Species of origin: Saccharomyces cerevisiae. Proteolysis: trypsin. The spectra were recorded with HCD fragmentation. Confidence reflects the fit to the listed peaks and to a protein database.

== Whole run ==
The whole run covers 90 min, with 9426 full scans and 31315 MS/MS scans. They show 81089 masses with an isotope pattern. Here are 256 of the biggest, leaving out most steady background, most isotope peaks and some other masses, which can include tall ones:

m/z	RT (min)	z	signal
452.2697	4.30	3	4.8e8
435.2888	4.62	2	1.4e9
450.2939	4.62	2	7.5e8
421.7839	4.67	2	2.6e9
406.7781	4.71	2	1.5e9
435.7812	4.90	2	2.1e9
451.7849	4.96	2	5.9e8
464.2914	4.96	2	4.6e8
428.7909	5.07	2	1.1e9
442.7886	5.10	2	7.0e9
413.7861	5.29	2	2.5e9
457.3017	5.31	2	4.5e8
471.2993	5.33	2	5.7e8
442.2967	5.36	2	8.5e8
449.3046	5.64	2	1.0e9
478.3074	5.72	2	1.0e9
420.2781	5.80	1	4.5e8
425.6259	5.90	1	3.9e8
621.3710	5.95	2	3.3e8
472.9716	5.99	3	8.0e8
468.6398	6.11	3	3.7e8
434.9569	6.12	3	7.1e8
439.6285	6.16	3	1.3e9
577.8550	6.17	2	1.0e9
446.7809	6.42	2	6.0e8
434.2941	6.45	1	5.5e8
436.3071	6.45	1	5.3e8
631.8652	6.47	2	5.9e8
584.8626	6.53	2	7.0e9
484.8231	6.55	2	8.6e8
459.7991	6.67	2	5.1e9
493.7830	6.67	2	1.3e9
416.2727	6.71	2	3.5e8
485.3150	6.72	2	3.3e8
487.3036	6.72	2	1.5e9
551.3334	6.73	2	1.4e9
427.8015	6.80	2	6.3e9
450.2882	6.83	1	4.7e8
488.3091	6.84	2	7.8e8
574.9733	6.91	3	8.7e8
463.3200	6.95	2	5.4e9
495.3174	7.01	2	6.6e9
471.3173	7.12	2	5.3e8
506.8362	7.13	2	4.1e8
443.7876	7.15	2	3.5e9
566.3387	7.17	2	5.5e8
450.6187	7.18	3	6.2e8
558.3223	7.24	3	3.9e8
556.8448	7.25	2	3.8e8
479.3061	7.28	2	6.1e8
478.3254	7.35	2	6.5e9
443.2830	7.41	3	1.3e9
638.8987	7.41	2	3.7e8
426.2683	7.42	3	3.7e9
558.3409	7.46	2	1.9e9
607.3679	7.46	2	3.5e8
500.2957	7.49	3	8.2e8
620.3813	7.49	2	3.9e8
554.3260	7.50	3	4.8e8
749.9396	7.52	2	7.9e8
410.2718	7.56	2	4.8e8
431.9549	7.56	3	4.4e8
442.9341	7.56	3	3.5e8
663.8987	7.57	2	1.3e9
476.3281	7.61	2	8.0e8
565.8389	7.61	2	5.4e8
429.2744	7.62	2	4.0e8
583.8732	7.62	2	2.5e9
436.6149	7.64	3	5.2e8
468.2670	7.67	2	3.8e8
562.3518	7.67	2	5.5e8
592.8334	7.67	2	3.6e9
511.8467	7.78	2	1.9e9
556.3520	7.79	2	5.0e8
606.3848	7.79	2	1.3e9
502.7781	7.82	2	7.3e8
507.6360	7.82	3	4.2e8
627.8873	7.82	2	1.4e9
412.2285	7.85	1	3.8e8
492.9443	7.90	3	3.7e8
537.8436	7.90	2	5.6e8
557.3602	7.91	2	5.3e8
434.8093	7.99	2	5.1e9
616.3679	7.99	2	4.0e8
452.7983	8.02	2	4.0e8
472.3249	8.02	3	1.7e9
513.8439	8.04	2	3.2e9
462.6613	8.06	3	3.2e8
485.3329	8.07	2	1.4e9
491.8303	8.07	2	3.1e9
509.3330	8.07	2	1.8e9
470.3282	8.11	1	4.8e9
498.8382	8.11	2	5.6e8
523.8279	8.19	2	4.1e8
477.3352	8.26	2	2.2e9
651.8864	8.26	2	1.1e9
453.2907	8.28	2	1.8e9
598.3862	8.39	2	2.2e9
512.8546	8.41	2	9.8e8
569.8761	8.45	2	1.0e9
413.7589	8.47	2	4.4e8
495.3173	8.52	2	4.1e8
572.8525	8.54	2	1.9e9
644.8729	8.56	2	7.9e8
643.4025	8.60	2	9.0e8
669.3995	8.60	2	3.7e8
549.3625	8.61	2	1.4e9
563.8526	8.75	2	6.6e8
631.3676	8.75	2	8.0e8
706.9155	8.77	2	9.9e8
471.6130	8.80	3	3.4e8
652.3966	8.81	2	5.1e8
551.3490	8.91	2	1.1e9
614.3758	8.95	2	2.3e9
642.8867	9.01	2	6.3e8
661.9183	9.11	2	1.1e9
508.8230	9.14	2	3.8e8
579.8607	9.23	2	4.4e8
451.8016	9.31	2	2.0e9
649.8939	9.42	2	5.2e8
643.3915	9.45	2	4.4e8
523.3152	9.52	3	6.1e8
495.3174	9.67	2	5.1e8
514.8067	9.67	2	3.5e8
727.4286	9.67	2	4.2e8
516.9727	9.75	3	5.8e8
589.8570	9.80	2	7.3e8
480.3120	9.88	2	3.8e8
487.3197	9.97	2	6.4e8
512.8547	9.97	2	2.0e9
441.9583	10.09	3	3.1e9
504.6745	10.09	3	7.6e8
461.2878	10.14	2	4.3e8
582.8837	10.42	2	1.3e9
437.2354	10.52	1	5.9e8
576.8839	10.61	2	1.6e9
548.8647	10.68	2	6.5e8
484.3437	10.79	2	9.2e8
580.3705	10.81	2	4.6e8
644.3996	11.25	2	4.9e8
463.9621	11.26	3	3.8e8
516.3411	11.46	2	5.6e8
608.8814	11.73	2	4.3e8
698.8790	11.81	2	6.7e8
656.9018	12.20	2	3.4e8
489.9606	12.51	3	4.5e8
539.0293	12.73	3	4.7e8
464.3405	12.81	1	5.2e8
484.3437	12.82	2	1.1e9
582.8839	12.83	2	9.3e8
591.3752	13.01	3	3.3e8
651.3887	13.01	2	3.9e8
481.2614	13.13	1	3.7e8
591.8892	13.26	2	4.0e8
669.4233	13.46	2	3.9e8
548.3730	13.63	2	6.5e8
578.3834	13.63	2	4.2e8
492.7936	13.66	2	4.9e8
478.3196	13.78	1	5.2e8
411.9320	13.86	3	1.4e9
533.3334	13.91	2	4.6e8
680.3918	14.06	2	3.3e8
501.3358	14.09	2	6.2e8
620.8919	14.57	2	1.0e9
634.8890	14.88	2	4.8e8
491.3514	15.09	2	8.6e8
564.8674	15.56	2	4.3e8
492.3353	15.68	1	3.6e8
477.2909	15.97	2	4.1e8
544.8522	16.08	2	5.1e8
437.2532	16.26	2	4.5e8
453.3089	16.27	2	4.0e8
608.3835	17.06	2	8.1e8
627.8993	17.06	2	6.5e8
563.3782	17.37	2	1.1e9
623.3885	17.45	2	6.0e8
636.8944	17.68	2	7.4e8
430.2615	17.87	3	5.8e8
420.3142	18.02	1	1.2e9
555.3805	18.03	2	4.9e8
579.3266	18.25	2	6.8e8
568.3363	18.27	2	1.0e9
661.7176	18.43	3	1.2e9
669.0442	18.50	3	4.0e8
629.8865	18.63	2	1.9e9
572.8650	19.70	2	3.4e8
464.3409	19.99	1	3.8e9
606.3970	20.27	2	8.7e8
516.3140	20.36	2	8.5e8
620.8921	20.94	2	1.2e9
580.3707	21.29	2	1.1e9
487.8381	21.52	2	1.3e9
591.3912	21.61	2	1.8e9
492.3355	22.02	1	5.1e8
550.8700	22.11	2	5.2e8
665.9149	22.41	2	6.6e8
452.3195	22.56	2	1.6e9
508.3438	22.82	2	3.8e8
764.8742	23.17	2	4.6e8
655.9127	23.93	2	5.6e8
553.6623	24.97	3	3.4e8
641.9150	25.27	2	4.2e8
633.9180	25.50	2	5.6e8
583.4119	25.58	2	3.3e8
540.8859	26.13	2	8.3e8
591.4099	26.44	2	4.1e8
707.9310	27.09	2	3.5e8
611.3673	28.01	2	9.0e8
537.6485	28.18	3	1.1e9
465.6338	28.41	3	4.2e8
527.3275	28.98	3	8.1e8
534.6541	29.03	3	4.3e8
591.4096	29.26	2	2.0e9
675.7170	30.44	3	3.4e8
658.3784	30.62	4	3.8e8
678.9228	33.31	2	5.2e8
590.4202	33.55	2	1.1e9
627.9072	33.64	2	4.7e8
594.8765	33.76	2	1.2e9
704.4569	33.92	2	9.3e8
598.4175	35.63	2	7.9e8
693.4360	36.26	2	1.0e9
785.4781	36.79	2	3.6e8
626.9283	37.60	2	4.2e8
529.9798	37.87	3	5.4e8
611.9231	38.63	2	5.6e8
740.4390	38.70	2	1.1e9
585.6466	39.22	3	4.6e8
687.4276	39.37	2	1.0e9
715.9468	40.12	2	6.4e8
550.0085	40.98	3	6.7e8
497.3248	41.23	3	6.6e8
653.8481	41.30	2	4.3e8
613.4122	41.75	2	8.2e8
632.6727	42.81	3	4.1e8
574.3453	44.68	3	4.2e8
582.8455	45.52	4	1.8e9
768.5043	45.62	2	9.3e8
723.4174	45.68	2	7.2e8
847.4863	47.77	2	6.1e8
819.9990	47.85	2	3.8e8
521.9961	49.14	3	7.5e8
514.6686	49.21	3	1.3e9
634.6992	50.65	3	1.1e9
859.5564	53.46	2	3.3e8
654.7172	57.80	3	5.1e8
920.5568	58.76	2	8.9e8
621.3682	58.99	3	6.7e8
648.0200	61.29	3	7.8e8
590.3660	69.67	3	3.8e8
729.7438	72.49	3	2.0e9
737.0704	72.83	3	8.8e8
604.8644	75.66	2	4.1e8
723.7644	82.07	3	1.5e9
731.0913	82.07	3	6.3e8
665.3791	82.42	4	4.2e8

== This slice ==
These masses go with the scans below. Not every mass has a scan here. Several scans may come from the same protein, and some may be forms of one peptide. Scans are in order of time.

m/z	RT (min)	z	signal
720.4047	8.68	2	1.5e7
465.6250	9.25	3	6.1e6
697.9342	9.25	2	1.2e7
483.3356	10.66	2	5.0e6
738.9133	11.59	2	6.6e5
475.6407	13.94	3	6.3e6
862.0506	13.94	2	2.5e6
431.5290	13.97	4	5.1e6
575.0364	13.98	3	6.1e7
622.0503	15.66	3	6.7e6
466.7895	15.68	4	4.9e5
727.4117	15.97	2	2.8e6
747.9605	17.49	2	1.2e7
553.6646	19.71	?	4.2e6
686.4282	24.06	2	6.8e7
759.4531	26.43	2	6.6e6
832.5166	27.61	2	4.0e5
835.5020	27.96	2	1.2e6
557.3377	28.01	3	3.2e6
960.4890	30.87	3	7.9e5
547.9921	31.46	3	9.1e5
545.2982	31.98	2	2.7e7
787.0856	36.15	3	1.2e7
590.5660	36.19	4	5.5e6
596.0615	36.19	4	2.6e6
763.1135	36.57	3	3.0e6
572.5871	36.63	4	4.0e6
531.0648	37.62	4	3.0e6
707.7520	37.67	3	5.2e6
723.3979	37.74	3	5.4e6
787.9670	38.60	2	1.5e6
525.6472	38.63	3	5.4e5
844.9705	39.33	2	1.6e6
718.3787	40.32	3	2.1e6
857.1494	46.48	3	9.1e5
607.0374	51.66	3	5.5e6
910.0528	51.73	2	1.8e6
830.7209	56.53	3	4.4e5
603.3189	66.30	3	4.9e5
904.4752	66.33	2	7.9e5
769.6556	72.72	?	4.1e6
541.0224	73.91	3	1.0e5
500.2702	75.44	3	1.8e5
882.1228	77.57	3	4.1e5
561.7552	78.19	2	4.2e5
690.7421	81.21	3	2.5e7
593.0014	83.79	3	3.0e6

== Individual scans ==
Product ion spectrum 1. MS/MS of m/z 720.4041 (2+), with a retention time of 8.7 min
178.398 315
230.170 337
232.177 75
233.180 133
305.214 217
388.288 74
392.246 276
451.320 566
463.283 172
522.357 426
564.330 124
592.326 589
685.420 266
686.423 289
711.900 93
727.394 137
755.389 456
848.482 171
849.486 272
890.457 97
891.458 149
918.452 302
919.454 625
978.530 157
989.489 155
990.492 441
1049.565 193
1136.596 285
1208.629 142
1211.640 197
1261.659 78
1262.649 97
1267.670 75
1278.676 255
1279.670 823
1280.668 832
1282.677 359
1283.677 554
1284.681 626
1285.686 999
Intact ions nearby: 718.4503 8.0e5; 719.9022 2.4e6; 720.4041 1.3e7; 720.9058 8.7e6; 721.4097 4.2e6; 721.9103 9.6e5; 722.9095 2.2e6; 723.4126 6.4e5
Peak annotations: 592.326 [b3] | 451.320 [y1] | 755.389 [b4] | 522.357 [y2] | 918.452 [b5] | 392.246 [b1] | 685.420 [y3] | 305.214 [whole tag] | 463.283 [b2] | 848.482 [y4] | 989.489 [b6] | 727.394 [a4] | 564.330 [a3] | 890.457 [a5]
Shortlist:
* (+304.21)-SAEYYAK(+304.21) | 99%
From: Large ribosomal subunit protein uL13B (RPL16B, P26785) (or a close relative)

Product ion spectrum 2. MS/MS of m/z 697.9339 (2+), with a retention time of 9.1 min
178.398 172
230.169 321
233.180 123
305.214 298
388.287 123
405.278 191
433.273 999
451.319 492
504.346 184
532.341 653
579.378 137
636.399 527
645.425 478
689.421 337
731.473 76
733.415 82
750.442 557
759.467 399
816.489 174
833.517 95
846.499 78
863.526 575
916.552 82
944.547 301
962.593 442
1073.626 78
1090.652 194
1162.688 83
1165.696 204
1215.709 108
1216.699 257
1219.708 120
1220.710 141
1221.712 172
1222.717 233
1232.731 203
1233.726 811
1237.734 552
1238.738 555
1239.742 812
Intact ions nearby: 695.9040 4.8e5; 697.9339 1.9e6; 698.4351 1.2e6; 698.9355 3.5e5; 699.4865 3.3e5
Peak annotations: 433.273 [b1] | 532.341 [b2] | 863.526 [y5] | 750.442 [y4] | 636.399 [y3] | 451.319 [y1] | 645.425 [b3] | 962.593 [y6] | 759.467 [b4] | 689.421 [precursor-NH3++] | 944.547 [b6] | 305.214 [whole tag] | 405.278 [a1] | 504.346 [a2] | 816.489 [b5] | 579.378 [y2] | 916.552 [a6] | 733.415 [y4-NH3] | 846.499 [y5-NH3] | 731.473 [a4]
Shortlist:
* (+304.21)-QVLNGQK(+304.21) | 99%
From: Large ribosomal subunit protein uL13B (RPL16B, P26785)

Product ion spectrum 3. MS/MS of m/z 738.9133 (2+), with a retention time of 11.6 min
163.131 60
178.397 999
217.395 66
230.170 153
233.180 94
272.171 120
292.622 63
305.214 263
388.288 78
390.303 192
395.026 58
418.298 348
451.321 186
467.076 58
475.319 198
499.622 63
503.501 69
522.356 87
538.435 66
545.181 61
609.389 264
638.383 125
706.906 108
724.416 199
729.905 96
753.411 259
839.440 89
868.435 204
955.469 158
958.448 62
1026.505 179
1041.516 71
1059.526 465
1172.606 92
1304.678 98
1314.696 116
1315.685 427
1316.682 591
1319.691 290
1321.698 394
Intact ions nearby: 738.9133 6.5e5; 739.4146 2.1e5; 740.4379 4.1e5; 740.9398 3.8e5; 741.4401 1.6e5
Peak annotations: 1059.526 [y7] | 418.298 [b1] | 609.389 [y3] | 305.214 [whole tag] | 753.411 [b4] | 868.435 [b5] | 724.416 [y4] | 475.319 [b2] | 390.303 [a1] | 451.321 [y1] | 1026.505 [b7] | 955.469 [b6] | 638.383 [b3] | 729.905 [precursor-H2O++] | 839.440 [y5] | 522.356 [y2] | 1041.516 [y7-H2O]
Shortlist:
* (+304.21)-IGYDDSAK(+304.21) | 99%
From: S-adenosylmethionine synthase 1 (SAM1, P10659) (or a close relative)

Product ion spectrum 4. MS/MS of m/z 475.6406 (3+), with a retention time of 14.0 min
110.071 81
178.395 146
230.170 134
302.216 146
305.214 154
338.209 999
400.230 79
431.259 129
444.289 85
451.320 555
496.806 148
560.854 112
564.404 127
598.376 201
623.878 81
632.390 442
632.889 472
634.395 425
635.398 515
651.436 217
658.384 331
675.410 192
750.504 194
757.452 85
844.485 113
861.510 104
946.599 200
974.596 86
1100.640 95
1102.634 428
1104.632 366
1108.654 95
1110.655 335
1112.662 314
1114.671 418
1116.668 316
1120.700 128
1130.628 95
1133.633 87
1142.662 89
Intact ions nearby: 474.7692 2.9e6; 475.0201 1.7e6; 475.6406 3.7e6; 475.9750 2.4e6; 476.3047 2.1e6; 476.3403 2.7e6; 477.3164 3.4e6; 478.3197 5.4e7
Peak annotations: 338.209 [b3++] | 451.320 [y1] | 658.384 [b3-NH3] | 651.436 [y3] | 946.599 [a6] | 750.504 [y4] | 675.410 [b3] | 305.214 [whole tag] | 431.259 [b5++] | 564.404 [y2] | 844.485 [b5-NH3] | 861.510 [b5] | 974.596 [b6] | 757.452 [b4-NH3]
Shortlist:
* (+304.21)-RVDVSIK(+304.21) | 98%
From: Pre-mRNA-splicing factor SYF2 (SYF2, P53277)

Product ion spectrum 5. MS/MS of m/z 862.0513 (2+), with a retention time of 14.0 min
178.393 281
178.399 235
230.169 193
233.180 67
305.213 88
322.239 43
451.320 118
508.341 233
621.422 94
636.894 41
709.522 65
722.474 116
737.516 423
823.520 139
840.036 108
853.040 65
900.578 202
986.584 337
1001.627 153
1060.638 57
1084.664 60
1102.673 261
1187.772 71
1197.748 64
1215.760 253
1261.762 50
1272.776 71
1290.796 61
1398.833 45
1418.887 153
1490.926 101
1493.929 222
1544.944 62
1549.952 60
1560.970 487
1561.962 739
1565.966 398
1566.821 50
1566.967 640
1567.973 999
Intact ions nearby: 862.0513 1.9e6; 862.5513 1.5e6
Peak annotations: 737.516 [b1] | 986.584 [y6] | 1102.673 [b4] | 1215.760 [b5] | 508.341 [y2] | 900.578 [b2] | 1001.627 [b3] | 823.520 [y5] | 451.320 [y1] | 722.474 [y4] | 621.422 [y3] | 305.213 [whole tag] | 1272.776 [b6] | 709.522 [a1] | 853.040 [precursor-H2O++] | 1197.748 [b5-H2O] | 1084.664 [b4-H2O] | 636.894 [b6++]
Shortlist:
* (+304.21)-K(+304.21)YTTLGK(+304.21) | 99%
From: Large ribosomal subunit protein uL13B (RPL16B, P26785) (or a close relative)

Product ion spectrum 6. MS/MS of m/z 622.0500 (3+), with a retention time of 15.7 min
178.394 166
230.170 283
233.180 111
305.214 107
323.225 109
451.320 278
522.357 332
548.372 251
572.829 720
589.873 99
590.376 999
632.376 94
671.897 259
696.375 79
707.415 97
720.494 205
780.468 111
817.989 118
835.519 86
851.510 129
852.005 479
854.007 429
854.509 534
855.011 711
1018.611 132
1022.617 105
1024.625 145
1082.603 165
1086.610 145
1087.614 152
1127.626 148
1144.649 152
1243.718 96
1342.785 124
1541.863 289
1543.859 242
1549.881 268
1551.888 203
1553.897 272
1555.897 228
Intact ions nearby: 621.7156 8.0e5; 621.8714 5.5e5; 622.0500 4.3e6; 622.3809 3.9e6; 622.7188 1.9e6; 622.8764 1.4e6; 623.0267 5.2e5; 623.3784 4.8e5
Peak annotations: 572.829 [b4++] | 522.357 [y2] | 451.320 [y1] | 671.897 [b6++] | 720.494 [y4] | 1144.649 [b4] | 1127.626 [y7] | 1342.785 [b6] | 305.214 [whole tag] | 707.415 [b7++] | 1243.718 [b5] | 835.519 [y5]
Shortlist:
* (+304.21)-K(+304.21)YEDVVAK(+304.21) | 99%
From: Large ribosomal subunit protein uL13B (RPL16B, P26785) (or a close relative)

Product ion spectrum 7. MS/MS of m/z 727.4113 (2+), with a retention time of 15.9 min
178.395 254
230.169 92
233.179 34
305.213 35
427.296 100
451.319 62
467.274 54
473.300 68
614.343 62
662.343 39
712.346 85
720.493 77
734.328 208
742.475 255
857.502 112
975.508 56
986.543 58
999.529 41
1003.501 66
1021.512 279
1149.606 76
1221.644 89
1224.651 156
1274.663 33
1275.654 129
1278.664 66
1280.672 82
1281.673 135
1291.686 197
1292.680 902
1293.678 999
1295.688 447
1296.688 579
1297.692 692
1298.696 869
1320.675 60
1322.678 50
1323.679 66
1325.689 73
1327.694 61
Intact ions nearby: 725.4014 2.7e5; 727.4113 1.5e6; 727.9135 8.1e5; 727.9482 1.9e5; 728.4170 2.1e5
Peak annotations: 734.328 [b3] | 857.502 [y5] | 720.493 [y4] | 1003.501 [b6] | 451.319 [y1] | 986.543 [y6] | 975.508 [a6] | 305.213 [whole tag]
Shortlist:
* (+304.21)-YEDVVAK(+304.21) with a sodium ion in place of a proton (+21.982 Da); the site is not settled | 40%
From: Large ribosomal subunit protein uL13B (RPL16B, P26785) (or a close relative), if the peptide is right

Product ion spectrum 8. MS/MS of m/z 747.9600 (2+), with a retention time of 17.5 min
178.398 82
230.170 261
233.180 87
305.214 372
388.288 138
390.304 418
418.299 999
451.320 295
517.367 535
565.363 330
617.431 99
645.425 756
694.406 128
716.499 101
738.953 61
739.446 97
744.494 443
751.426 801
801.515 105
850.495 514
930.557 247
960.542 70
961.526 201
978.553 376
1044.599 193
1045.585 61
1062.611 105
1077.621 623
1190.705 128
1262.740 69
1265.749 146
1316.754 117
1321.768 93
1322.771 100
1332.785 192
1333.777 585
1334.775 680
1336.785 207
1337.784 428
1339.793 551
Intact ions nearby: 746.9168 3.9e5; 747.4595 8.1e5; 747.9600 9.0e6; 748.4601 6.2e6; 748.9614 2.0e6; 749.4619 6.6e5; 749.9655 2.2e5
Peak annotations: 418.299 [b1] | 751.426 [y4] | 645.425 [b3] | 1077.621 [y7] | 517.367 [b2] | 850.495 [y5] | 744.494 [b4] | 390.304 [a1] | 978.553 [y6] | 305.214 [whole tag] | 565.363 [y2] | 451.320 [y1] | 930.557 [b6] | 961.526 [y6-NH3] | 1044.599 [b7] | 694.406 [y3] | 801.515 [b5] | 716.499 [a4] | 617.431 [a3] | 739.446 [precursor-NH3++] | 960.542 [y6-H2O] | 738.953 [precursor-H2O++]
Shortlist:
* (+304.21)-IVQVGENK(+304.21) | 99%
From: Superoxide dismutase 1 copper chaperone (CCS1, P40202)

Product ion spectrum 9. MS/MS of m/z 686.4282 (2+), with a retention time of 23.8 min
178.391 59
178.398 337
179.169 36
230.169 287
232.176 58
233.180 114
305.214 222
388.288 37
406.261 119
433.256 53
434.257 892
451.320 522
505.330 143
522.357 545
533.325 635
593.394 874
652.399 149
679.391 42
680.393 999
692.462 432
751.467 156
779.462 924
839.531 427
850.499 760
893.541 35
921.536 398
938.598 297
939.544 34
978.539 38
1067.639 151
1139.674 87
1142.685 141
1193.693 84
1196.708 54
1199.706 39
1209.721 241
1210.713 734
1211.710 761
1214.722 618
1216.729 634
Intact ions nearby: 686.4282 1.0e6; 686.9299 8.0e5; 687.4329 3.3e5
Peak annotations: 680.393 [b3] | 779.462 [b4] | 434.257 [b1] | 593.394 [y3] | 850.499 [b5] | 533.325 [b2] | 522.357 [y2] | 451.320 [y1] | 692.462 [y4] | 839.531 [y5] | 921.536 [b6] | 938.598 [y6] | 305.214 [whole tag] | 751.467 [a4] | 652.399 [a3] | 505.330 [a2] | 406.261 [a1] | 893.541 [a6]
Shortlist:
* (+304.21)-EVFVAAK(+304.21) | 99%
From: Glutaredoxin-2 (GRX2, P17695)

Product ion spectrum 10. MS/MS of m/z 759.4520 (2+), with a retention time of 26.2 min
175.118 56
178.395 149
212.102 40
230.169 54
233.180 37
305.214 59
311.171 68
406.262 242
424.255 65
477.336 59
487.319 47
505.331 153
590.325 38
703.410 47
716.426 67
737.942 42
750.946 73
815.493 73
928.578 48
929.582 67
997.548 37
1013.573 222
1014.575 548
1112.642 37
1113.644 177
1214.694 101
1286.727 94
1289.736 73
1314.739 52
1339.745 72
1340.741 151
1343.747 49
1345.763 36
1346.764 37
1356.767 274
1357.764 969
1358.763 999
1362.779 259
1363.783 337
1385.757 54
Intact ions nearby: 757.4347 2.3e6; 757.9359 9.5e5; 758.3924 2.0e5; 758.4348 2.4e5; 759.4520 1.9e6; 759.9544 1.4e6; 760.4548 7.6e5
Peak annotations: 406.262 [b1] | 1013.573 [y10] | 505.331 [b2] | 815.493 [b5] | 716.426 [b4] | 477.336 [a2] | 305.214 [whole tag] | 175.118 [y1] | 928.578 [b6] | 703.410 [y7] | 487.319 [b2-H2O] | 590.325 [y6] | 1112.642 [y11]
Shortlist:
* (+304.21)-TVPNVIIGGTSR | 99%
From: Monothiol glutaredoxin-7 (GRX7, P38068)

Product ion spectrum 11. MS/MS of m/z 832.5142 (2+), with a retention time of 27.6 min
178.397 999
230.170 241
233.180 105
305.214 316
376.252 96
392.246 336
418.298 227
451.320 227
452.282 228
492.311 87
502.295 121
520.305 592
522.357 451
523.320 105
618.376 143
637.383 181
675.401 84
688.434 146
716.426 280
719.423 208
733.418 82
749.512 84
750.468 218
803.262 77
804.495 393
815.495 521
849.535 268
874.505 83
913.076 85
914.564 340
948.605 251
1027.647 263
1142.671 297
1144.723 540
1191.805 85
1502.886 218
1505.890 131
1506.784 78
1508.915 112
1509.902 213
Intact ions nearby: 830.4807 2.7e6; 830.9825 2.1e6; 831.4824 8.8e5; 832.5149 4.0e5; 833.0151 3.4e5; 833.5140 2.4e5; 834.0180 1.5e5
Peak annotations: 520.305 [b2] | 1144.723 [y8] | 815.495 [b5] | 522.357 [y2] | 914.564 [b6] | 392.246 [b1] | 305.214 [whole tag] | 1142.671 [b8] | 716.426 [b4] | 849.535 [y5] | 1027.647 [b7] | 948.605 [y6] | 451.320 [y1] | 750.468 [y4] | 637.383 [y3] | 688.434 [a4] | 502.295 [b2-H2O] | 492.311 [a2]
Shortlist:
* (+304.21)-SQPVVVIDAK(+304.21) | 99%
From: Large ribosomal subunit protein uL13B (RPL16B, P26785)

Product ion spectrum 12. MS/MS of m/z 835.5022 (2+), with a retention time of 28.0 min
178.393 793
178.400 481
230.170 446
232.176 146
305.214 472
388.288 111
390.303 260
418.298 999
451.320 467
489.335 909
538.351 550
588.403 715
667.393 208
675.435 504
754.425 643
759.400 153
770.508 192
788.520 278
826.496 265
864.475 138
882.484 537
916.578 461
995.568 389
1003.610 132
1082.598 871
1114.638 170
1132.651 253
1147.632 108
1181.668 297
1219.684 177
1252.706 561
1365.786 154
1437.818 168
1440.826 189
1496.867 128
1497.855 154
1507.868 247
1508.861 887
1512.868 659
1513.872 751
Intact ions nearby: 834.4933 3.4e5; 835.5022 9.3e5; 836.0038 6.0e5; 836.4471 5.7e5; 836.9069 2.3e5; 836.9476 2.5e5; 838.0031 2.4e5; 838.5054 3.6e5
Peak annotations: 418.298 [b1] | 489.335 [b2] | 1082.598 [y7] | 588.403 [b3] | 754.425 [y4] | 1252.706 [y9] | 538.351 [y2] | 882.484 [y5] | 675.435 [b4] | 305.214 [whole tag] | 451.320 [y1] | 916.578 [b6] | 995.568 [y6] | 1181.668 [y8] | 788.520 [b5] | 826.496 [precursor-H2O++] | 390.303 [a1] | 1132.651 [b8] | 667.393 [y3] | 770.508 [b5-H2O] | 1219.684 [b9] | 1114.638 [b8-H2O] | 864.475 [y5-H2O] | 1003.610 [b7]
Shortlist:
* (+304.21)-LAVSLQSESK(+304.21) | 99%
From: Pre-mRNA-splicing factor SYF2 (SYF2, P53277)

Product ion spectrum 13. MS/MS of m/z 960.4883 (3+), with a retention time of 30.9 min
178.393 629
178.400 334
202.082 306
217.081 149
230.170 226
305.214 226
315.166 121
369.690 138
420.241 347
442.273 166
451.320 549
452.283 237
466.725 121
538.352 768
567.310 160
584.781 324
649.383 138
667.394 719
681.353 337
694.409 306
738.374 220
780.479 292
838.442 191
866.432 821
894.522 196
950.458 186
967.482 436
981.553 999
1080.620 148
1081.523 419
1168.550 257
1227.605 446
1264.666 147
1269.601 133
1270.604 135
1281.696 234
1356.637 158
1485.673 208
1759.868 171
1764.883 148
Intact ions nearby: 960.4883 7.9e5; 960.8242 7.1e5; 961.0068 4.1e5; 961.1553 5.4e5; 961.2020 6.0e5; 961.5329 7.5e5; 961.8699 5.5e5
Peak annotations: 981.553 [y6] | 866.432 [b5] | 538.352 [y2] | 667.394 [y3] | 451.320 [y1] | 967.482 [b6] | 1081.523 [b7] | 420.241 [b1] | 681.353 [b3] | 202.082 [internal-NS] | 780.479 [y4] | 1168.550 [b8] | 1281.696 [y9] | 305.214 [whole tag] | 738.374 [b4] | 1485.673 [b11] | 894.522 [y5] | 838.442 [a5] | 950.458 [b6-NH3] | 567.310 [b2] | 1356.637 [b10] | 217.081 [internal-SE] | 1080.620 [y7] | 1264.666 [y9-NH3] | 649.383 [y3-H2O] | 1270.604 [b9 isotope] | 1269.601 [b9] | 315.166 [internal-ISN]
Shortlist:
* (+304.21)-DFNGQTNSTSEISNVSNLESK(+304.21) | 99%
From: Protein SLF1 (SLF1, Q12034)

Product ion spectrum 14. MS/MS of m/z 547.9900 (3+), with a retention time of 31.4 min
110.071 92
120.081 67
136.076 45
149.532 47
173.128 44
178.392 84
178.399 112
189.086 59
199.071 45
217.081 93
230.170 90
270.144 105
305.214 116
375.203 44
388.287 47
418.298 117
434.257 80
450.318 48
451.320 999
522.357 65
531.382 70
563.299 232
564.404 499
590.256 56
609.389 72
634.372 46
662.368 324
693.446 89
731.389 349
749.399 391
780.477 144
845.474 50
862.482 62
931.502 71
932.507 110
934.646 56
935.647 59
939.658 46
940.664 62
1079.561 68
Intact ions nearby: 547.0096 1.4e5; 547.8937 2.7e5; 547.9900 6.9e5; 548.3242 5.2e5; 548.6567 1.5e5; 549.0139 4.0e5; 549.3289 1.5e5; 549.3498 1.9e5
Peak annotations: 451.320 [y1] | 564.404 [y2] | 749.399 [b4] | 731.389 [b4-H2O] | 662.368 [b3] | 563.299 [b2] | 780.477 [y4] | 305.214 [whole tag] | 217.081 [internal-SE] | 693.446 [y3] | 434.257 [b1] | 931.502 [b6-H2O] | 862.482 [b5] | 189.086 [internal-SE-CO] | 634.372 [a3] | 199.071 [internal-SE-H2O]
Shortlist:
* (+304.21)-EEVSISELK(+304.21) | 99%
From: Golgin IMH1 (IMH1, Q06704)

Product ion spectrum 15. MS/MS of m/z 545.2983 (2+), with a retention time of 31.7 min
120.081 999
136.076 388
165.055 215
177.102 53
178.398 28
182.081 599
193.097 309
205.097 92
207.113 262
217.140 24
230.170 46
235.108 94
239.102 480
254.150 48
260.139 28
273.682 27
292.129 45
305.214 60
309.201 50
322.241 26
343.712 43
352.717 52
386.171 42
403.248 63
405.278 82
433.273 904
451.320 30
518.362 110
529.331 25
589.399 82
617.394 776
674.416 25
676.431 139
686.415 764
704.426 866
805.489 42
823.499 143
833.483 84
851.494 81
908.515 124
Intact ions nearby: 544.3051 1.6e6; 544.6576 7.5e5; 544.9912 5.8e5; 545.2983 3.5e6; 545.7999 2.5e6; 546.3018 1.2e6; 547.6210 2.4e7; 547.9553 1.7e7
Peak annotations: 120.081 [immonium F] | 433.273 [b1] | 704.426 [b4] | 617.394 [b3] | 686.415 [b4-H2O] | 182.081 [y1] | 239.102 [y2] | 136.076 [immonium Y] | 207.113 [internal-SF-CO] | 823.499 [a5] | 676.431 [a4] | 908.515 [b6] | 518.362 [a2] | 235.108 [internal-SF] | 205.097 [internal-FG] | 833.483 [b5-H2O] | 405.278 [a1] | 589.399 [a3] | 851.494 [b5] | 305.214 [whole tag] | 177.102 [internal-FG-CO] | 292.129 [internal-SFG] | 386.171 [y3] | 529.331 [b2-NH3]
Shortlist:
* (+304.21)-QLASFGY | 98%
From: Large ribosomal subunit protein uL13B (RPL16B, P26785)

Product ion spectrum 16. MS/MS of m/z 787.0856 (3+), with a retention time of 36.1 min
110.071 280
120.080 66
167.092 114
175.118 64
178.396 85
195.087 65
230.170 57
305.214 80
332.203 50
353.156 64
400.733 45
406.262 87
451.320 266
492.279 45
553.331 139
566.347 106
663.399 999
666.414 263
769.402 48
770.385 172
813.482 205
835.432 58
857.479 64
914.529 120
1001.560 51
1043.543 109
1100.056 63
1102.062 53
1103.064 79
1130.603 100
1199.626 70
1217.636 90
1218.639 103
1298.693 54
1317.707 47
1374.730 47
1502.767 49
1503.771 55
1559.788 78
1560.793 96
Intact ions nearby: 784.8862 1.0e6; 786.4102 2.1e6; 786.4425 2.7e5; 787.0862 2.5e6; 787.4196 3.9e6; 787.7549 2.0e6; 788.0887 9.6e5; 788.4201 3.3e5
Peak annotations: 663.399 [y3] | 110.071 [immonium H] | 451.320 [y1] | 666.414 [b3] | 813.482 [b4] | 553.331 [b2] | 914.529 [b5] | 167.092 [internal-GH-CO] | 1043.543 [y7] | 566.347 [y2] | 1218.639 [b8 isotope] | 1130.603 [b7] | 1560.793 [b12 isotope] | 1217.636 [b8] | 406.262 [b1] | 305.214 [whole tag] | 1559.788 [b12] | 1199.626 [b8-H2O] | 120.080 [immonium F] | 195.087 [internal-GH] | 857.479 [y5] | 1503.771 [b11 isotope] | 1298.693 [b9-H2O] | 1001.560 [b6] | 332.203 [y3++] | 1502.767 [b11] | 400.733 [y4++]
Shortlist:
* (+304.21)-TFLFTSESVGEGHPDK(+304.21) | 99%
From: S-adenosylmethionine synthase 1 (SAM1, P10659) (or a close relative)

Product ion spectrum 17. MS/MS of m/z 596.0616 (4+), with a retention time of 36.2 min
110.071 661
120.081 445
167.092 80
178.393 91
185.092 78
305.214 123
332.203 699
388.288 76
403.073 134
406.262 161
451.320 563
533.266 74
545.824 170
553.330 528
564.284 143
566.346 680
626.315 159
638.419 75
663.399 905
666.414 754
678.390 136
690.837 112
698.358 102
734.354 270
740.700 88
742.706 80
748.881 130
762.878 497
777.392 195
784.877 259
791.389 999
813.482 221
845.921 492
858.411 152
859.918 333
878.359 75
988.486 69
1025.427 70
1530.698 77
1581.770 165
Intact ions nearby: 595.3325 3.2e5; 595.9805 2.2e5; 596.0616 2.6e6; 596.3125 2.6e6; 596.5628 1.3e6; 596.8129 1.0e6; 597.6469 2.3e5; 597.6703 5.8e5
Relative to scan 16, this peptide measures about 21.98 Da heavier. Shared peaks include scan 16's b1, b2, b3, b4, y1, y2, y3 and y3++. Shifted by that mass: scan 16's b12 to 1581.770.
Peak annotations: 663.399 [y3] | 666.414 [b3] | 332.203 [y3++] | 566.346 [y2] | 110.071 [immonium H] | 451.320 [y1] | 553.330 [b2] | 120.081 [immonium F] | 859.918 [b13++] | 734.354 [y11++] | 784.877 [y12++] | 813.482 [b4] | 1581.770 [b12] | 406.262 [b1] | 626.315 [y9++] | 858.411 [y13++] | 305.214 [whole tag] | 690.837 [y10++] | 638.419 [a3] | 533.266 [y7++] | 988.486 [y15++]
Shortlist:
* (+304.21)-TFLFTSESVGEGHPDK(+304.21) plus a sodium ion in place of a proton (+21.982 Da), site not determined | 90%
From: S-adenosylmethionine synthase 1 (SAM1, P10659) (or a close relative)

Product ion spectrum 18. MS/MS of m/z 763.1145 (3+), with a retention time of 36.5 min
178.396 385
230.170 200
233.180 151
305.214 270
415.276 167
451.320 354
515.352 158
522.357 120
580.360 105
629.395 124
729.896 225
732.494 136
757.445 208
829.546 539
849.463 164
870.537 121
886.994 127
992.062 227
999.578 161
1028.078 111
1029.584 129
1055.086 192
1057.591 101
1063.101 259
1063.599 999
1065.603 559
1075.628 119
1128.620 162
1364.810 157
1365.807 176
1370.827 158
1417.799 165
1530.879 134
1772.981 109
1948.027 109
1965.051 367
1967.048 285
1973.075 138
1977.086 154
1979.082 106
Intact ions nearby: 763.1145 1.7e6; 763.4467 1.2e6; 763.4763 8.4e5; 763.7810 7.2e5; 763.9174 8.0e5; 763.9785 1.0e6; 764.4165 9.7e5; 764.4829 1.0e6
Peak annotations: 829.546 [y5] | 451.320 [y1] | 305.214 [whole tag] | 729.896 [b10++] | 757.445 [b4] | 415.276 [y5++] | 1417.799 [y10] | 1128.620 [b7] | 999.578 [b6] | 515.352 [b2] | 732.494 [y4] | 1530.879 [y11] | 886.994 [y13++] | 629.395 [b3] | 870.537 [b5] | 522.357 [y2] | 1772.981 [y13] | 580.360 [y8++]
Shortlist:
* (+304.21)-PLNQLEESSRPPLAK(+304.21) | 99%
From: Heat shock protein 42 (HSP42, Q12329)

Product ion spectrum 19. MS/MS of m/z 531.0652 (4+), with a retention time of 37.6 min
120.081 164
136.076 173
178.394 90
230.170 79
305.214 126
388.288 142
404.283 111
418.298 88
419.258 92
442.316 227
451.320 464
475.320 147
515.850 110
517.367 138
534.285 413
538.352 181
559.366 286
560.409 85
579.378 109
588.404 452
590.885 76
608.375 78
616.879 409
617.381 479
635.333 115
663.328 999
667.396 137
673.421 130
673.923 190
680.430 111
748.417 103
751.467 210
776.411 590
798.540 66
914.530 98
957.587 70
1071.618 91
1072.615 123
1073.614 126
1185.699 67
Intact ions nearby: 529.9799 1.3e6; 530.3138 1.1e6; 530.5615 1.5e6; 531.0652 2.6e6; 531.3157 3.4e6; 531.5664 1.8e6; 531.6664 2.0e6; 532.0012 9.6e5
Peak annotations: 663.328 [b3] | 776.411 [b4] | 617.381 [y5++ isotope] | 451.320 [y1] | 534.285 [b2] | 616.879 [y5++] | 559.366 [y4++] | 442.316 [y2++] | 673.923 [y6++ isotope] | 120.081 [immonium F] | 673.421 [y6++] | 305.214 [whole tag] | 635.333 [a3] | 515.850 [y3++] | 748.417 [a4] | 419.258 [b1]
Shortlist:
* (+304.21)-NDELLDSFK(+304.21)K(+304.21) | 99%
From: Monothiol glutaredoxin-7 (GRX7, P38068)

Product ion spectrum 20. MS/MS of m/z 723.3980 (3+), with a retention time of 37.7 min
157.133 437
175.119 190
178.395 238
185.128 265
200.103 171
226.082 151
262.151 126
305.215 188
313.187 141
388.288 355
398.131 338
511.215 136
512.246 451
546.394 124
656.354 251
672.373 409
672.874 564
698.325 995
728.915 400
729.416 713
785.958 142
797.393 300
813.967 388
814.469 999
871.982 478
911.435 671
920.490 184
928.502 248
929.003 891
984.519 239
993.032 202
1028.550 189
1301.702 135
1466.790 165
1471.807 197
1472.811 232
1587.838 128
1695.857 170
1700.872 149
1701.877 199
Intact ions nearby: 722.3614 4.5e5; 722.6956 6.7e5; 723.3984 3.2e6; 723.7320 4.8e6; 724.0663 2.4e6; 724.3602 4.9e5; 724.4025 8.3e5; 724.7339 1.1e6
Peak annotations: 698.325 [y5] | 911.435 [y7] | 672.874 [y8++ isotope] | 512.246 [y4] | 157.133 [a2] | 672.373 [y8++] | 728.915 [y9++] | 813.967 [y11++] | 797.393 [y6] | 185.128 [b2] | 928.502 [y13++] | 175.119 [y1] | 305.215 [whole tag] | 313.187 [b3] | 262.151 [y2]
Shortlist:
* LAQNDGLLK(+304.21)NVWSYSR | 99%
From: Small ribosomal subunit protein eS21A (RPS21A, P0C0V8) (or a close relative)

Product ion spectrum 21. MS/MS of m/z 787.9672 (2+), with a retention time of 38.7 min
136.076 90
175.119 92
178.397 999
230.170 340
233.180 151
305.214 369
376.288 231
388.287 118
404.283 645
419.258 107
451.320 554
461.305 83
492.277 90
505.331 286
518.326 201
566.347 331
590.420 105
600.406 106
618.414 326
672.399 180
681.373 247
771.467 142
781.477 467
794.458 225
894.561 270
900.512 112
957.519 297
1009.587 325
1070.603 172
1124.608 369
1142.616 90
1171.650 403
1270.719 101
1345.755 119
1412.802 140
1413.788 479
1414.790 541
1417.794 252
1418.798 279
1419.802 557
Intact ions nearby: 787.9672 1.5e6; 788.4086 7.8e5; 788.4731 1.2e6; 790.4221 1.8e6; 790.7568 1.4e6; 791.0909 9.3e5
Peak annotations: 404.283 [b1] | 451.320 [y1] | 781.477 [b4] | 1171.650 [y7] | 305.214 [whole tag] | 1124.608 [b7] | 566.347 [y2] | 618.414 [b3] | 1009.587 [b6] | 957.519 [y5] | 505.331 [b2] | 894.561 [b5] | 681.373 [y3] | 376.288 [a1] | 794.458 [y4] | 1070.603 [y6] | 600.406 [b3-H2O] | 590.420 [a3] | 136.076 [immonium Y]
Shortlist:
* (+304.21)-VTLYLDDK(+304.21) | 99%
From: Altered inheritance of mitochondria protein 23, mitochondrial (AIM23, P47015)

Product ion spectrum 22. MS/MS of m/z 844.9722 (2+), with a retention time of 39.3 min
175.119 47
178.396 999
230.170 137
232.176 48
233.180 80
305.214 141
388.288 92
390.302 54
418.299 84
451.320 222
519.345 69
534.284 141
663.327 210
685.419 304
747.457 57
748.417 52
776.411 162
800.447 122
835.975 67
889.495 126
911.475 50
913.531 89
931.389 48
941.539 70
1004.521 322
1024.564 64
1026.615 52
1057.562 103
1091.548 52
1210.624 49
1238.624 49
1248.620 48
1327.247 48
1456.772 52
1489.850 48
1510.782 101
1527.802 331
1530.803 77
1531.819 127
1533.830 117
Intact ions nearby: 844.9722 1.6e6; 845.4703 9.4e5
Compared with scan 19, the neutral mass is about 432.30 Da lighter. Shared peaks include that scan's b2, b3, b4 and y1.
Peak annotations: 1004.521 [b6] | 685.419 [y3] | 451.320 [y1] | 663.327 [b3] | 776.411 [b4] | 305.214 [whole tag] | 534.284 [b2] | 889.495 [b5] | 800.447 [y4] | 913.531 [y5] | 1091.548 [b7] | 748.417 [a4] | 1026.615 [y6] | 1210.624 [a8] | 1238.624 [b8]
Shortlist:
* (+304.21)-NDELLDSFK(+304.21) | 99%
From: Monothiol glutaredoxin-7 (GRX7, P38068)

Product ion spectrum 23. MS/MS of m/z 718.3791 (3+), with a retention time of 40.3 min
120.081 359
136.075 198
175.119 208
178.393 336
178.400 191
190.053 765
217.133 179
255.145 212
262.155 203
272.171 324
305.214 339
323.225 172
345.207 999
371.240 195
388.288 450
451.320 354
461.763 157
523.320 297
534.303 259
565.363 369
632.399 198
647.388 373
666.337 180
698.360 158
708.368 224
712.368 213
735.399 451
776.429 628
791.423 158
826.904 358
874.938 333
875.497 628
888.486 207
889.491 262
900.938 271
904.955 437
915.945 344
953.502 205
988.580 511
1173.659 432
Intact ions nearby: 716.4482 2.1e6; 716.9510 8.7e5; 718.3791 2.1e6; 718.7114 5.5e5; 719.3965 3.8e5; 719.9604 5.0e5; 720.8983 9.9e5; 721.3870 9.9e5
Peak annotations: 190.053 [b1] | 776.429 [y6] | 875.497 [y7] | 988.580 [y8] | 1173.659 [y10] | 647.388 [y5] | 305.214 [whole tag] | 272.171 [y2] | 534.303 [y4] | 712.368 [precursor-H2O+++] | 255.145 [y2-NH3] | 175.119 [y1] | 136.075 [immonium Y] | 371.240 [y3] | 791.423 [internal-ENDK(+304.21)]
Shortlist:
* (+42.01)-M(+15.99)ENDK(+304.21)GQLVELYVPR | 99%
From: Small ribosomal subunit protein eS21A (RPS21A, P0C0V8) (or a close relative)

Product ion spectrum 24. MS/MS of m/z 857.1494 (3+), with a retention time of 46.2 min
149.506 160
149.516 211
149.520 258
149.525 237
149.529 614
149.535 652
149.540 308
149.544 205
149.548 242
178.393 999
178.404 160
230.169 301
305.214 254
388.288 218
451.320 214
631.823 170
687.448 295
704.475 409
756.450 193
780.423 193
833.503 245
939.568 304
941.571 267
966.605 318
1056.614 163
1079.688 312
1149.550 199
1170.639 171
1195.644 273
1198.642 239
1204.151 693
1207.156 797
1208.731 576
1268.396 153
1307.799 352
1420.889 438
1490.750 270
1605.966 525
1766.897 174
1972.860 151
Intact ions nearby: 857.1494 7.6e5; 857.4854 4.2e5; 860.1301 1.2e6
Peak annotations: 1208.731 [y7] | 1605.966 [y11] | 1420.889 [y9] | 704.475 [y3] | 1307.799 [y8] | 966.605 [y5] | 1079.688 [y6] | 687.448 [y3-NH3] | 1490.750 [b10] | 305.214 [whole tag] | 451.320 [y1] | 1149.550 [b7] | 756.450 [y14+++] | 1766.897 [b12] | 631.823 [b8++]
Shortlist:
* (+42.01)-MENDK(+304.21)GQLVELYVPRK(+304.21) | 99%
From: Small ribosomal subunit protein eS21A (RPS21A, P0C0V8) (or a close relative)

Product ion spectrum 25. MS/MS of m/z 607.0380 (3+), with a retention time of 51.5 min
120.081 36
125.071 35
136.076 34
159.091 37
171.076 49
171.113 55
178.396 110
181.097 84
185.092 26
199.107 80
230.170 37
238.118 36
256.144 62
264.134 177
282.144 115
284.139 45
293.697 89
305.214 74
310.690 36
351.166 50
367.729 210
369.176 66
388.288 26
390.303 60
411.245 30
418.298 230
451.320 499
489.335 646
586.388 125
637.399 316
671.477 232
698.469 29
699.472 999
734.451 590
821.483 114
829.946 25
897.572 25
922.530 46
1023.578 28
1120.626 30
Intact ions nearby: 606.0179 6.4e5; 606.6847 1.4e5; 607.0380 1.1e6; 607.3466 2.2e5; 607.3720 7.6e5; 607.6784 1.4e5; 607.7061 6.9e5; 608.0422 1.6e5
Peak annotations: 699.472 [b4] | 489.335 [b2] | 734.451 [y3] | 451.320 [y1] | 637.399 [y2] | 671.477 [a4] | 418.298 [b1] | 367.729 [y3++] | 586.388 [b3] | 821.483 [y4] | 181.097 [internal-PT-H2O] | 199.107 [internal-PT] | 305.214 [whole tag] | 256.144 [internal-PW-CO] | 390.303 [a1] | 171.113 [internal-PT-CO] | 922.530 [y5] | 284.139 [internal-PW] | 159.091 [immonium W] | 310.690 [y2-NH3++] | 1120.626 [y7] | 411.245 [y4++] | 1023.578 [y6] | 185.092 [internal-SP] | 897.572 [b6]
Shortlist:
* (+304.21)-LAPIPTTSPWK(+304.21) | 99%
From: Protein SLF1 (SLF1, Q12034)

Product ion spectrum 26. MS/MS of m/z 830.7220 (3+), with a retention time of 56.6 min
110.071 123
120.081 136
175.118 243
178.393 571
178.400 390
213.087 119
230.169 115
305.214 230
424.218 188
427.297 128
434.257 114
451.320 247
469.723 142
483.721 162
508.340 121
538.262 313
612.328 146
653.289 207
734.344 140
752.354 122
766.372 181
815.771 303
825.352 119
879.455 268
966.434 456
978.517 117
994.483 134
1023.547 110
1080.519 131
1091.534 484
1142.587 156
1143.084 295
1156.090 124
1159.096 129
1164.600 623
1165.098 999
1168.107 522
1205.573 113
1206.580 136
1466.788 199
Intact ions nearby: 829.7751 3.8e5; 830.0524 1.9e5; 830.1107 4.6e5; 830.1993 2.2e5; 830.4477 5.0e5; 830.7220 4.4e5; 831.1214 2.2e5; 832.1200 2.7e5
Peak annotations: none made
Shortlist: unidentified

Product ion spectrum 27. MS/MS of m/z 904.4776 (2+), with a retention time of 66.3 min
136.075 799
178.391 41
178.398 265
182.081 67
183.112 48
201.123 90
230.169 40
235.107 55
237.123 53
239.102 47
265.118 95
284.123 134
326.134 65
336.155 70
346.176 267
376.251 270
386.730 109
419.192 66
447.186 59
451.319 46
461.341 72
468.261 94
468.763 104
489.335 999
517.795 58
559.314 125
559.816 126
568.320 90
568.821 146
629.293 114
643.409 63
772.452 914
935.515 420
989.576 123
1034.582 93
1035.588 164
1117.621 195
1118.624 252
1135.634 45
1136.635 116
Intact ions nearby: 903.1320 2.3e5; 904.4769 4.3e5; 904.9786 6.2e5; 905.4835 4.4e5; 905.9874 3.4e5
Peak annotations: 489.335 [b2] | 772.452 [b5] | 136.075 [immonium Y] | 935.515 [b6] | 376.251 [b1] | 1118.624 [b8-H2O isotope] | 1117.621 [b8-H2O] | 284.123 [internal-PGE] | 265.118 [internal-TY] | 1034.582 [b7] | 201.123 [internal-VT] | 461.341 [a2] | 336.155 [internal-TYA] | 182.081 [y1] | 326.134 [y3] | 643.409 [b4] | 447.186 [internal-PGEY] | 235.107 [internal-YA] | 237.123 [internal-TY-CO] | 183.112 [internal-VT-H2O] | 239.102 [y2] | 1135.634 [b8]
Shortlist:
* (+304.21)-AIPGEYVTYALSGY | 99%
From: Small ribosomal subunit protein eS21A (RPS21A, P0C0V8)

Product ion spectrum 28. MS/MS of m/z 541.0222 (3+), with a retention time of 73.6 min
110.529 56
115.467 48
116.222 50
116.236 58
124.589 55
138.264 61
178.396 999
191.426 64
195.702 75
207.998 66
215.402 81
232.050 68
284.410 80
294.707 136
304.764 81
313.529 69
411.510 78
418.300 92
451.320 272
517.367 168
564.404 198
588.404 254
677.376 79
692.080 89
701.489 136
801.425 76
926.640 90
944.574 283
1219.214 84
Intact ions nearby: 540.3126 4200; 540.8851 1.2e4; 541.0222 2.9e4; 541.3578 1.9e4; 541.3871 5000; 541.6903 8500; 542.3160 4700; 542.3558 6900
Peak annotations: 944.574 [b6] | 451.320 [y1] | 588.404 [b3] | 564.404 [y2] | 517.367 [b2] | 701.489 [b4] | 418.300 [b1]
Shortlist:
* (+304.21)-IVALENILK(+304.21) | 99%
From: Golgin IMH1 (IMH1, Q06704)

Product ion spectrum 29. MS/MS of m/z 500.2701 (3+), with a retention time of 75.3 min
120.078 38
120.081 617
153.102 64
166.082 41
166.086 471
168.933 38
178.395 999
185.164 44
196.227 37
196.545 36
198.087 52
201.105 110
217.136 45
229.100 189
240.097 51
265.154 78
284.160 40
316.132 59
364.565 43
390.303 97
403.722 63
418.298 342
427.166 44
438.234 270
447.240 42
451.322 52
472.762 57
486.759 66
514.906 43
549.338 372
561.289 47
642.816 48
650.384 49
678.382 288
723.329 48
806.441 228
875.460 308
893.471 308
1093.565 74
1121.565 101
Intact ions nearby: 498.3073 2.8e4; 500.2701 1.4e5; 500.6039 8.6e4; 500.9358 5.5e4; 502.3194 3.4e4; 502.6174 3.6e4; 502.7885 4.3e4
Peak annotations: 120.081 [immonium F] | 166.086 [y1] | 549.338 [b2] | 418.298 [b1] | 875.460 [b5-H2O] | 893.471 [b5] | 678.382 [b3] | 806.441 [b4] | 229.100 [internal-PM] | 201.105 [internal-PM-CO] | 1121.565 [b7] | 390.303 [a1] | 265.154 [y2] | 1093.565 [a7] | 316.132 [internal-SPM] | 650.384 [a3]
Shortlist:
* (+304.21)-IMEQSPMIVF | 99%
From: Monothiol glutaredoxin-7 (GRX7, P38068)

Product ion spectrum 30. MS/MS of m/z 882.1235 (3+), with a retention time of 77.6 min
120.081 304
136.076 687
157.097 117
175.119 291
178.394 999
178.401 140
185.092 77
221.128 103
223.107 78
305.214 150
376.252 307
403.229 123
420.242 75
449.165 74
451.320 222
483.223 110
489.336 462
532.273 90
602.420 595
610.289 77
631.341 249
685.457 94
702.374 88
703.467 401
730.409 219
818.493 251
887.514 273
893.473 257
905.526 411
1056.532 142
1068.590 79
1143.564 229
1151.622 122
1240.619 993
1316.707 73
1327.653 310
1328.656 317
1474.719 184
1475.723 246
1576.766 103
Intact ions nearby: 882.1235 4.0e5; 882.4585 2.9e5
Peak annotations: 1240.619 [y10] | 136.076 [immonium Y] | 602.420 [b3] | 489.336 [b2] | 905.526 [b6] | 703.467 [b4] | 1328.656 [y11 isotope] | 1327.653 [y11] | 376.252 [b1] | 120.081 [immonium F] | 175.119 [y1] | 887.514 [b6-H2O] | 893.473 [y7] | 818.493 [b5] | 631.341 [y5] | 1475.723 [y12 isotope] | 1143.564 [y9] | 730.409 [y6] | 1474.719 [y12] | 305.214 [whole tag] | 1056.532 [y8] | 403.229 [y3] | 1151.622 [b8-H2O] | 157.097 [internal-SP-CO] | 685.457 [b4-H2O] | 532.273 [y4] | 1068.590 [b7] | 185.092 [internal-SP] | 610.289 [internal-PSYYV] | 1316.707 [b9]
Shortlist:
* (+304.21)-ALLTN(+0.98)SYTFSPSYYVVELDR selected as M+1 | 90%
From: Monothiol glutaredoxin-7 (GRX7, P38068)

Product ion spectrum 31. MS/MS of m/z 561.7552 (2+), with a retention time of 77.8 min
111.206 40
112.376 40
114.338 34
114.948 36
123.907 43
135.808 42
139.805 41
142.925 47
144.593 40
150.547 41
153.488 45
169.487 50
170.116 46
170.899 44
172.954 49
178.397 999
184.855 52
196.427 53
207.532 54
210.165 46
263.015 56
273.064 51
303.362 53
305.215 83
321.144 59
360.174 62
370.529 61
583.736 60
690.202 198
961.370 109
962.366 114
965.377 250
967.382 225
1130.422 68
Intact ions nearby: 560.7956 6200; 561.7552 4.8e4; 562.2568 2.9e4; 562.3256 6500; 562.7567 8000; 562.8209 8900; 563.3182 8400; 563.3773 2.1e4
Peak annotations: none made
Shortlist: not identified

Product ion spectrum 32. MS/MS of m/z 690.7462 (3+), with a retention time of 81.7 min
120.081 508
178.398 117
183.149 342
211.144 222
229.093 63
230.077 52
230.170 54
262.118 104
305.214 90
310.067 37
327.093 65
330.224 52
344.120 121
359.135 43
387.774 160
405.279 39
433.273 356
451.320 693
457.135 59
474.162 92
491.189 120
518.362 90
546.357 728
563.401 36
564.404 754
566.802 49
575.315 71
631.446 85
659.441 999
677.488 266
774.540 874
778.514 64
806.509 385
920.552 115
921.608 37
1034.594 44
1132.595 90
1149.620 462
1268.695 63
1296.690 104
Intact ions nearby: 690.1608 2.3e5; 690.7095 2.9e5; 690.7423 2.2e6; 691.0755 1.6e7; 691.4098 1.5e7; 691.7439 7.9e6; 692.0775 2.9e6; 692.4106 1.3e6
Peak annotations: 659.441 [b3] | 774.540 [y4] | 564.404 [y2] | 546.357 [b2] | 451.320 [y1] | 120.081 [immonium F] | 1149.620 [b7] | 806.509 [b4] | 433.273 [b1] | 183.149 [internal-PL-CO] | 677.488 [y3] | 211.144 [internal-PL] | 387.774 [y4++] | 344.120 [internal-NND] | 491.189 [internal-FNND] | 920.552 [b5] | 1296.690 [b8] | 262.118 [internal-FN] | 518.362 [a2] | 305.214 [whole tag] | 1132.595 [b7-NH3] | 631.446 [a3] | 778.514 [a4] | 229.093 [internal-NN] | 1268.695 [a8] | 230.077 [internal-ND] | 1034.594 [b6] | 405.279 [a1] | 921.608 [y5]
Shortlist:
* (+304.21)-QLLFNNDFPLLK(+304.21) | 99%
From: Exosome complex component RRP40 (RRP40, Q08285)

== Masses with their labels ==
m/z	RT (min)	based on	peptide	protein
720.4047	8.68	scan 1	(+304.21)-SAEYYAK(+304.21)	RPL16B (or a close relative)
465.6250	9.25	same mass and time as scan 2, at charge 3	(+304.21)-QVLNGQK(+304.21)	RPL16B
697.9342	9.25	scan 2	(+304.21)-QVLNGQK(+304.21)	RPL16B
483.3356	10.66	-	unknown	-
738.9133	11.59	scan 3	(+304.21)-IGYDDSAK(+304.21)	SAM1 (or a close relative)
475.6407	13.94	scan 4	(+304.21)-RVDVSIK(+304.21)	SYF2
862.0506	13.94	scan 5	(+304.21)-K(+304.21)YTTLGK(+304.21)	RPL16B (or a close relative)
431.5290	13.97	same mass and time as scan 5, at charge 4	(+304.21)-K(+304.21)YTTLGK(+304.21)	RPL16B (or a close relative)
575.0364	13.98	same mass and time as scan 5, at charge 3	(+304.21)-K(+304.21)YTTLGK(+304.21)	RPL16B (or a close relative)
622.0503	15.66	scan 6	(+304.21)-K(+304.21)YEDVVAK(+304.21)	RPL16B (or a close relative)
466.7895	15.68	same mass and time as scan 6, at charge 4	(+304.21)-K(+304.21)YEDVVAK(+304.21)	RPL16B (or a close relative)
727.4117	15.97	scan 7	(+304.21)-YEDVVAK(+304.21), carrying a sodium ion in place of a proton (+21.982 Da) at an undetermined site (only a guess)	RPL16B (or a close relative), if the peptide is right
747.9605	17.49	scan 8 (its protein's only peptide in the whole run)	(+304.21)-IVQVGENK(+304.21)	CCS1 (rests on one peptide)
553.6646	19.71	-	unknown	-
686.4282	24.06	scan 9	(+304.21)-EVFVAAK(+304.21)	GRX2
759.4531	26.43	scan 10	(+304.21)-TVPNVIIGGTSR	GRX7
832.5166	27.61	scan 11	(+304.21)-SQPVVVIDAK(+304.21)	RPL16B
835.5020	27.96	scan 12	(+304.21)-LAVSLQSESK(+304.21)	SYF2
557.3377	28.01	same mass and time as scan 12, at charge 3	(+304.21)-LAVSLQSESK(+304.21)	SYF2
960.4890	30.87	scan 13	(+304.21)-DFNGQTNSTSEISNVSNLESK(+304.21)	SLF1
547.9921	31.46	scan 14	(+304.21)-EEVSISELK(+304.21)	IMH1
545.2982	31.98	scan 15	(+304.21)-QLASFGY	RPL16B
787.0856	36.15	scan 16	(+304.21)-TFLFTSESVGEGHPDK(+304.21)	SAM1 (or a close relative)
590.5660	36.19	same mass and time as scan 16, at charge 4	(+304.21)-TFLFTSESVGEGHPDK(+304.21)	SAM1 (or a close relative)
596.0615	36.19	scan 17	(+304.21)-TFLFTSESVGEGHPDK(+304.21), carrying a sodium ion in place of a proton (+21.982 Da) at an undetermined site	SAM1 (or a close relative)
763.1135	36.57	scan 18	(+304.21)-PLNQLEESSRPPLAK(+304.21)	HSP42
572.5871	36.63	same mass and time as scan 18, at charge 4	(+304.21)-PLNQLEESSRPPLAK(+304.21)	HSP42
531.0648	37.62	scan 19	(+304.21)-NDELLDSFK(+304.21)K(+304.21)	GRX7
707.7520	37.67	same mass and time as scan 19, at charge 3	(+304.21)-NDELLDSFK(+304.21)K(+304.21)	GRX7
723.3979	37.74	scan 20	LAQNDGLLK(+304.21)NVWSYSR	RPS21A (or a close relative)
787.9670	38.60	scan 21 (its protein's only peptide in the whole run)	(+304.21)-VTLYLDDK(+304.21)	AIM23 (rests on one peptide)
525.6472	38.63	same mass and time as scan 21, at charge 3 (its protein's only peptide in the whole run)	(+304.21)-VTLYLDDK(+304.21)	AIM23 (rests on one peptide)
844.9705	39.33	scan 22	(+304.21)-NDELLDSFK(+304.21)	GRX7
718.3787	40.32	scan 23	(+42.01)-M(+15.99)ENDK(+304.21)GQLVELYVPR	RPS21A (or a close relative)
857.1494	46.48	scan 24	(+42.01)-MENDK(+304.21)GQLVELYVPRK(+304.21)	RPS21A (or a close relative)
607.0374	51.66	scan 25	(+304.21)-LAPIPTTSPWK(+304.21)	SLF1
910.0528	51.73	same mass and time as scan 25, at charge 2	(+304.21)-LAPIPTTSPWK(+304.21)	SLF1
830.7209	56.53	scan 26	unknown	-
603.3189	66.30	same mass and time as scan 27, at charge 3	(+304.21)-AIPGEYVTYALSGY	RPS21A
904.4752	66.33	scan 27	(+304.21)-AIPGEYVTYALSGY	RPS21A
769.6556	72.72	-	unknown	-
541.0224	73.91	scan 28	(+304.21)-IVALENILK(+304.21)	IMH1
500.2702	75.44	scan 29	(+304.21)-IMEQSPMIVF	GRX7
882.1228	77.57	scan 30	(+304.21)-ALLTN(+0.98)SYTFSPSYYVVELDR selected as M+1	GRX7
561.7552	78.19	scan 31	unknown	-
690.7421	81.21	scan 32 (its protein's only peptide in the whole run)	(+304.21)-QLLFNNDFPLLK(+304.21)	RRP40 (rests on one peptide)
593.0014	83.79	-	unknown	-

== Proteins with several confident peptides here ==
- Scans 1, 2, 5, 6, 11 and 15: 6 peptides of Large ribosomal subunit protein uL13B (RPL16B, P26785). These scans cover residues 2-11, 25-31, 133-139, 147-154, 163-169 and 192-198 of its 198 residues. 3 of the peptides could also come from a close relative. Scan 7 may belong here too.
- Scans 3, 16 and 17: 2 peptides of S-adenosylmethionine synthase 1 (SAM1, P10659). These scans cover residues 4-19 and 77-84 of its 382 residues. Each could also come from a close relative.
- Scans 4 and 12: 2 peptides of Pre-mRNA-splicing factor SYF2 (SYF2, P53277). These scans cover residues 17-23 and 164-173 of its 215 residues.
- Scans 10, 19, 22, 29 and 30: 5 peptides of Monothiol glutaredoxin-7 (GRX7, P38068). These scans cover residues 94-103, 116-135, 154-165 and 177-186 of its 203 residues.
- Scans 13 and 25: 2 peptides of Protein SLF1 (SLF1, Q12034). These scans cover residues 29-39 and 125-145 of its 447 residues.
- Scans 14 and 28: 2 peptides of Golgin IMH1 (IMH1, Q06704). These scans cover residues 185-193 and 203-211 of its 911 residues.
- Scans 20, 23, 24 and 27: 4 peptides of Small ribosomal subunit protein eS21A (RPS21A, P0C0V8). These scans cover residues 1-16, 45-58 and 72-87 of its 87 residues. 3 of the peptides could also come from a close relative.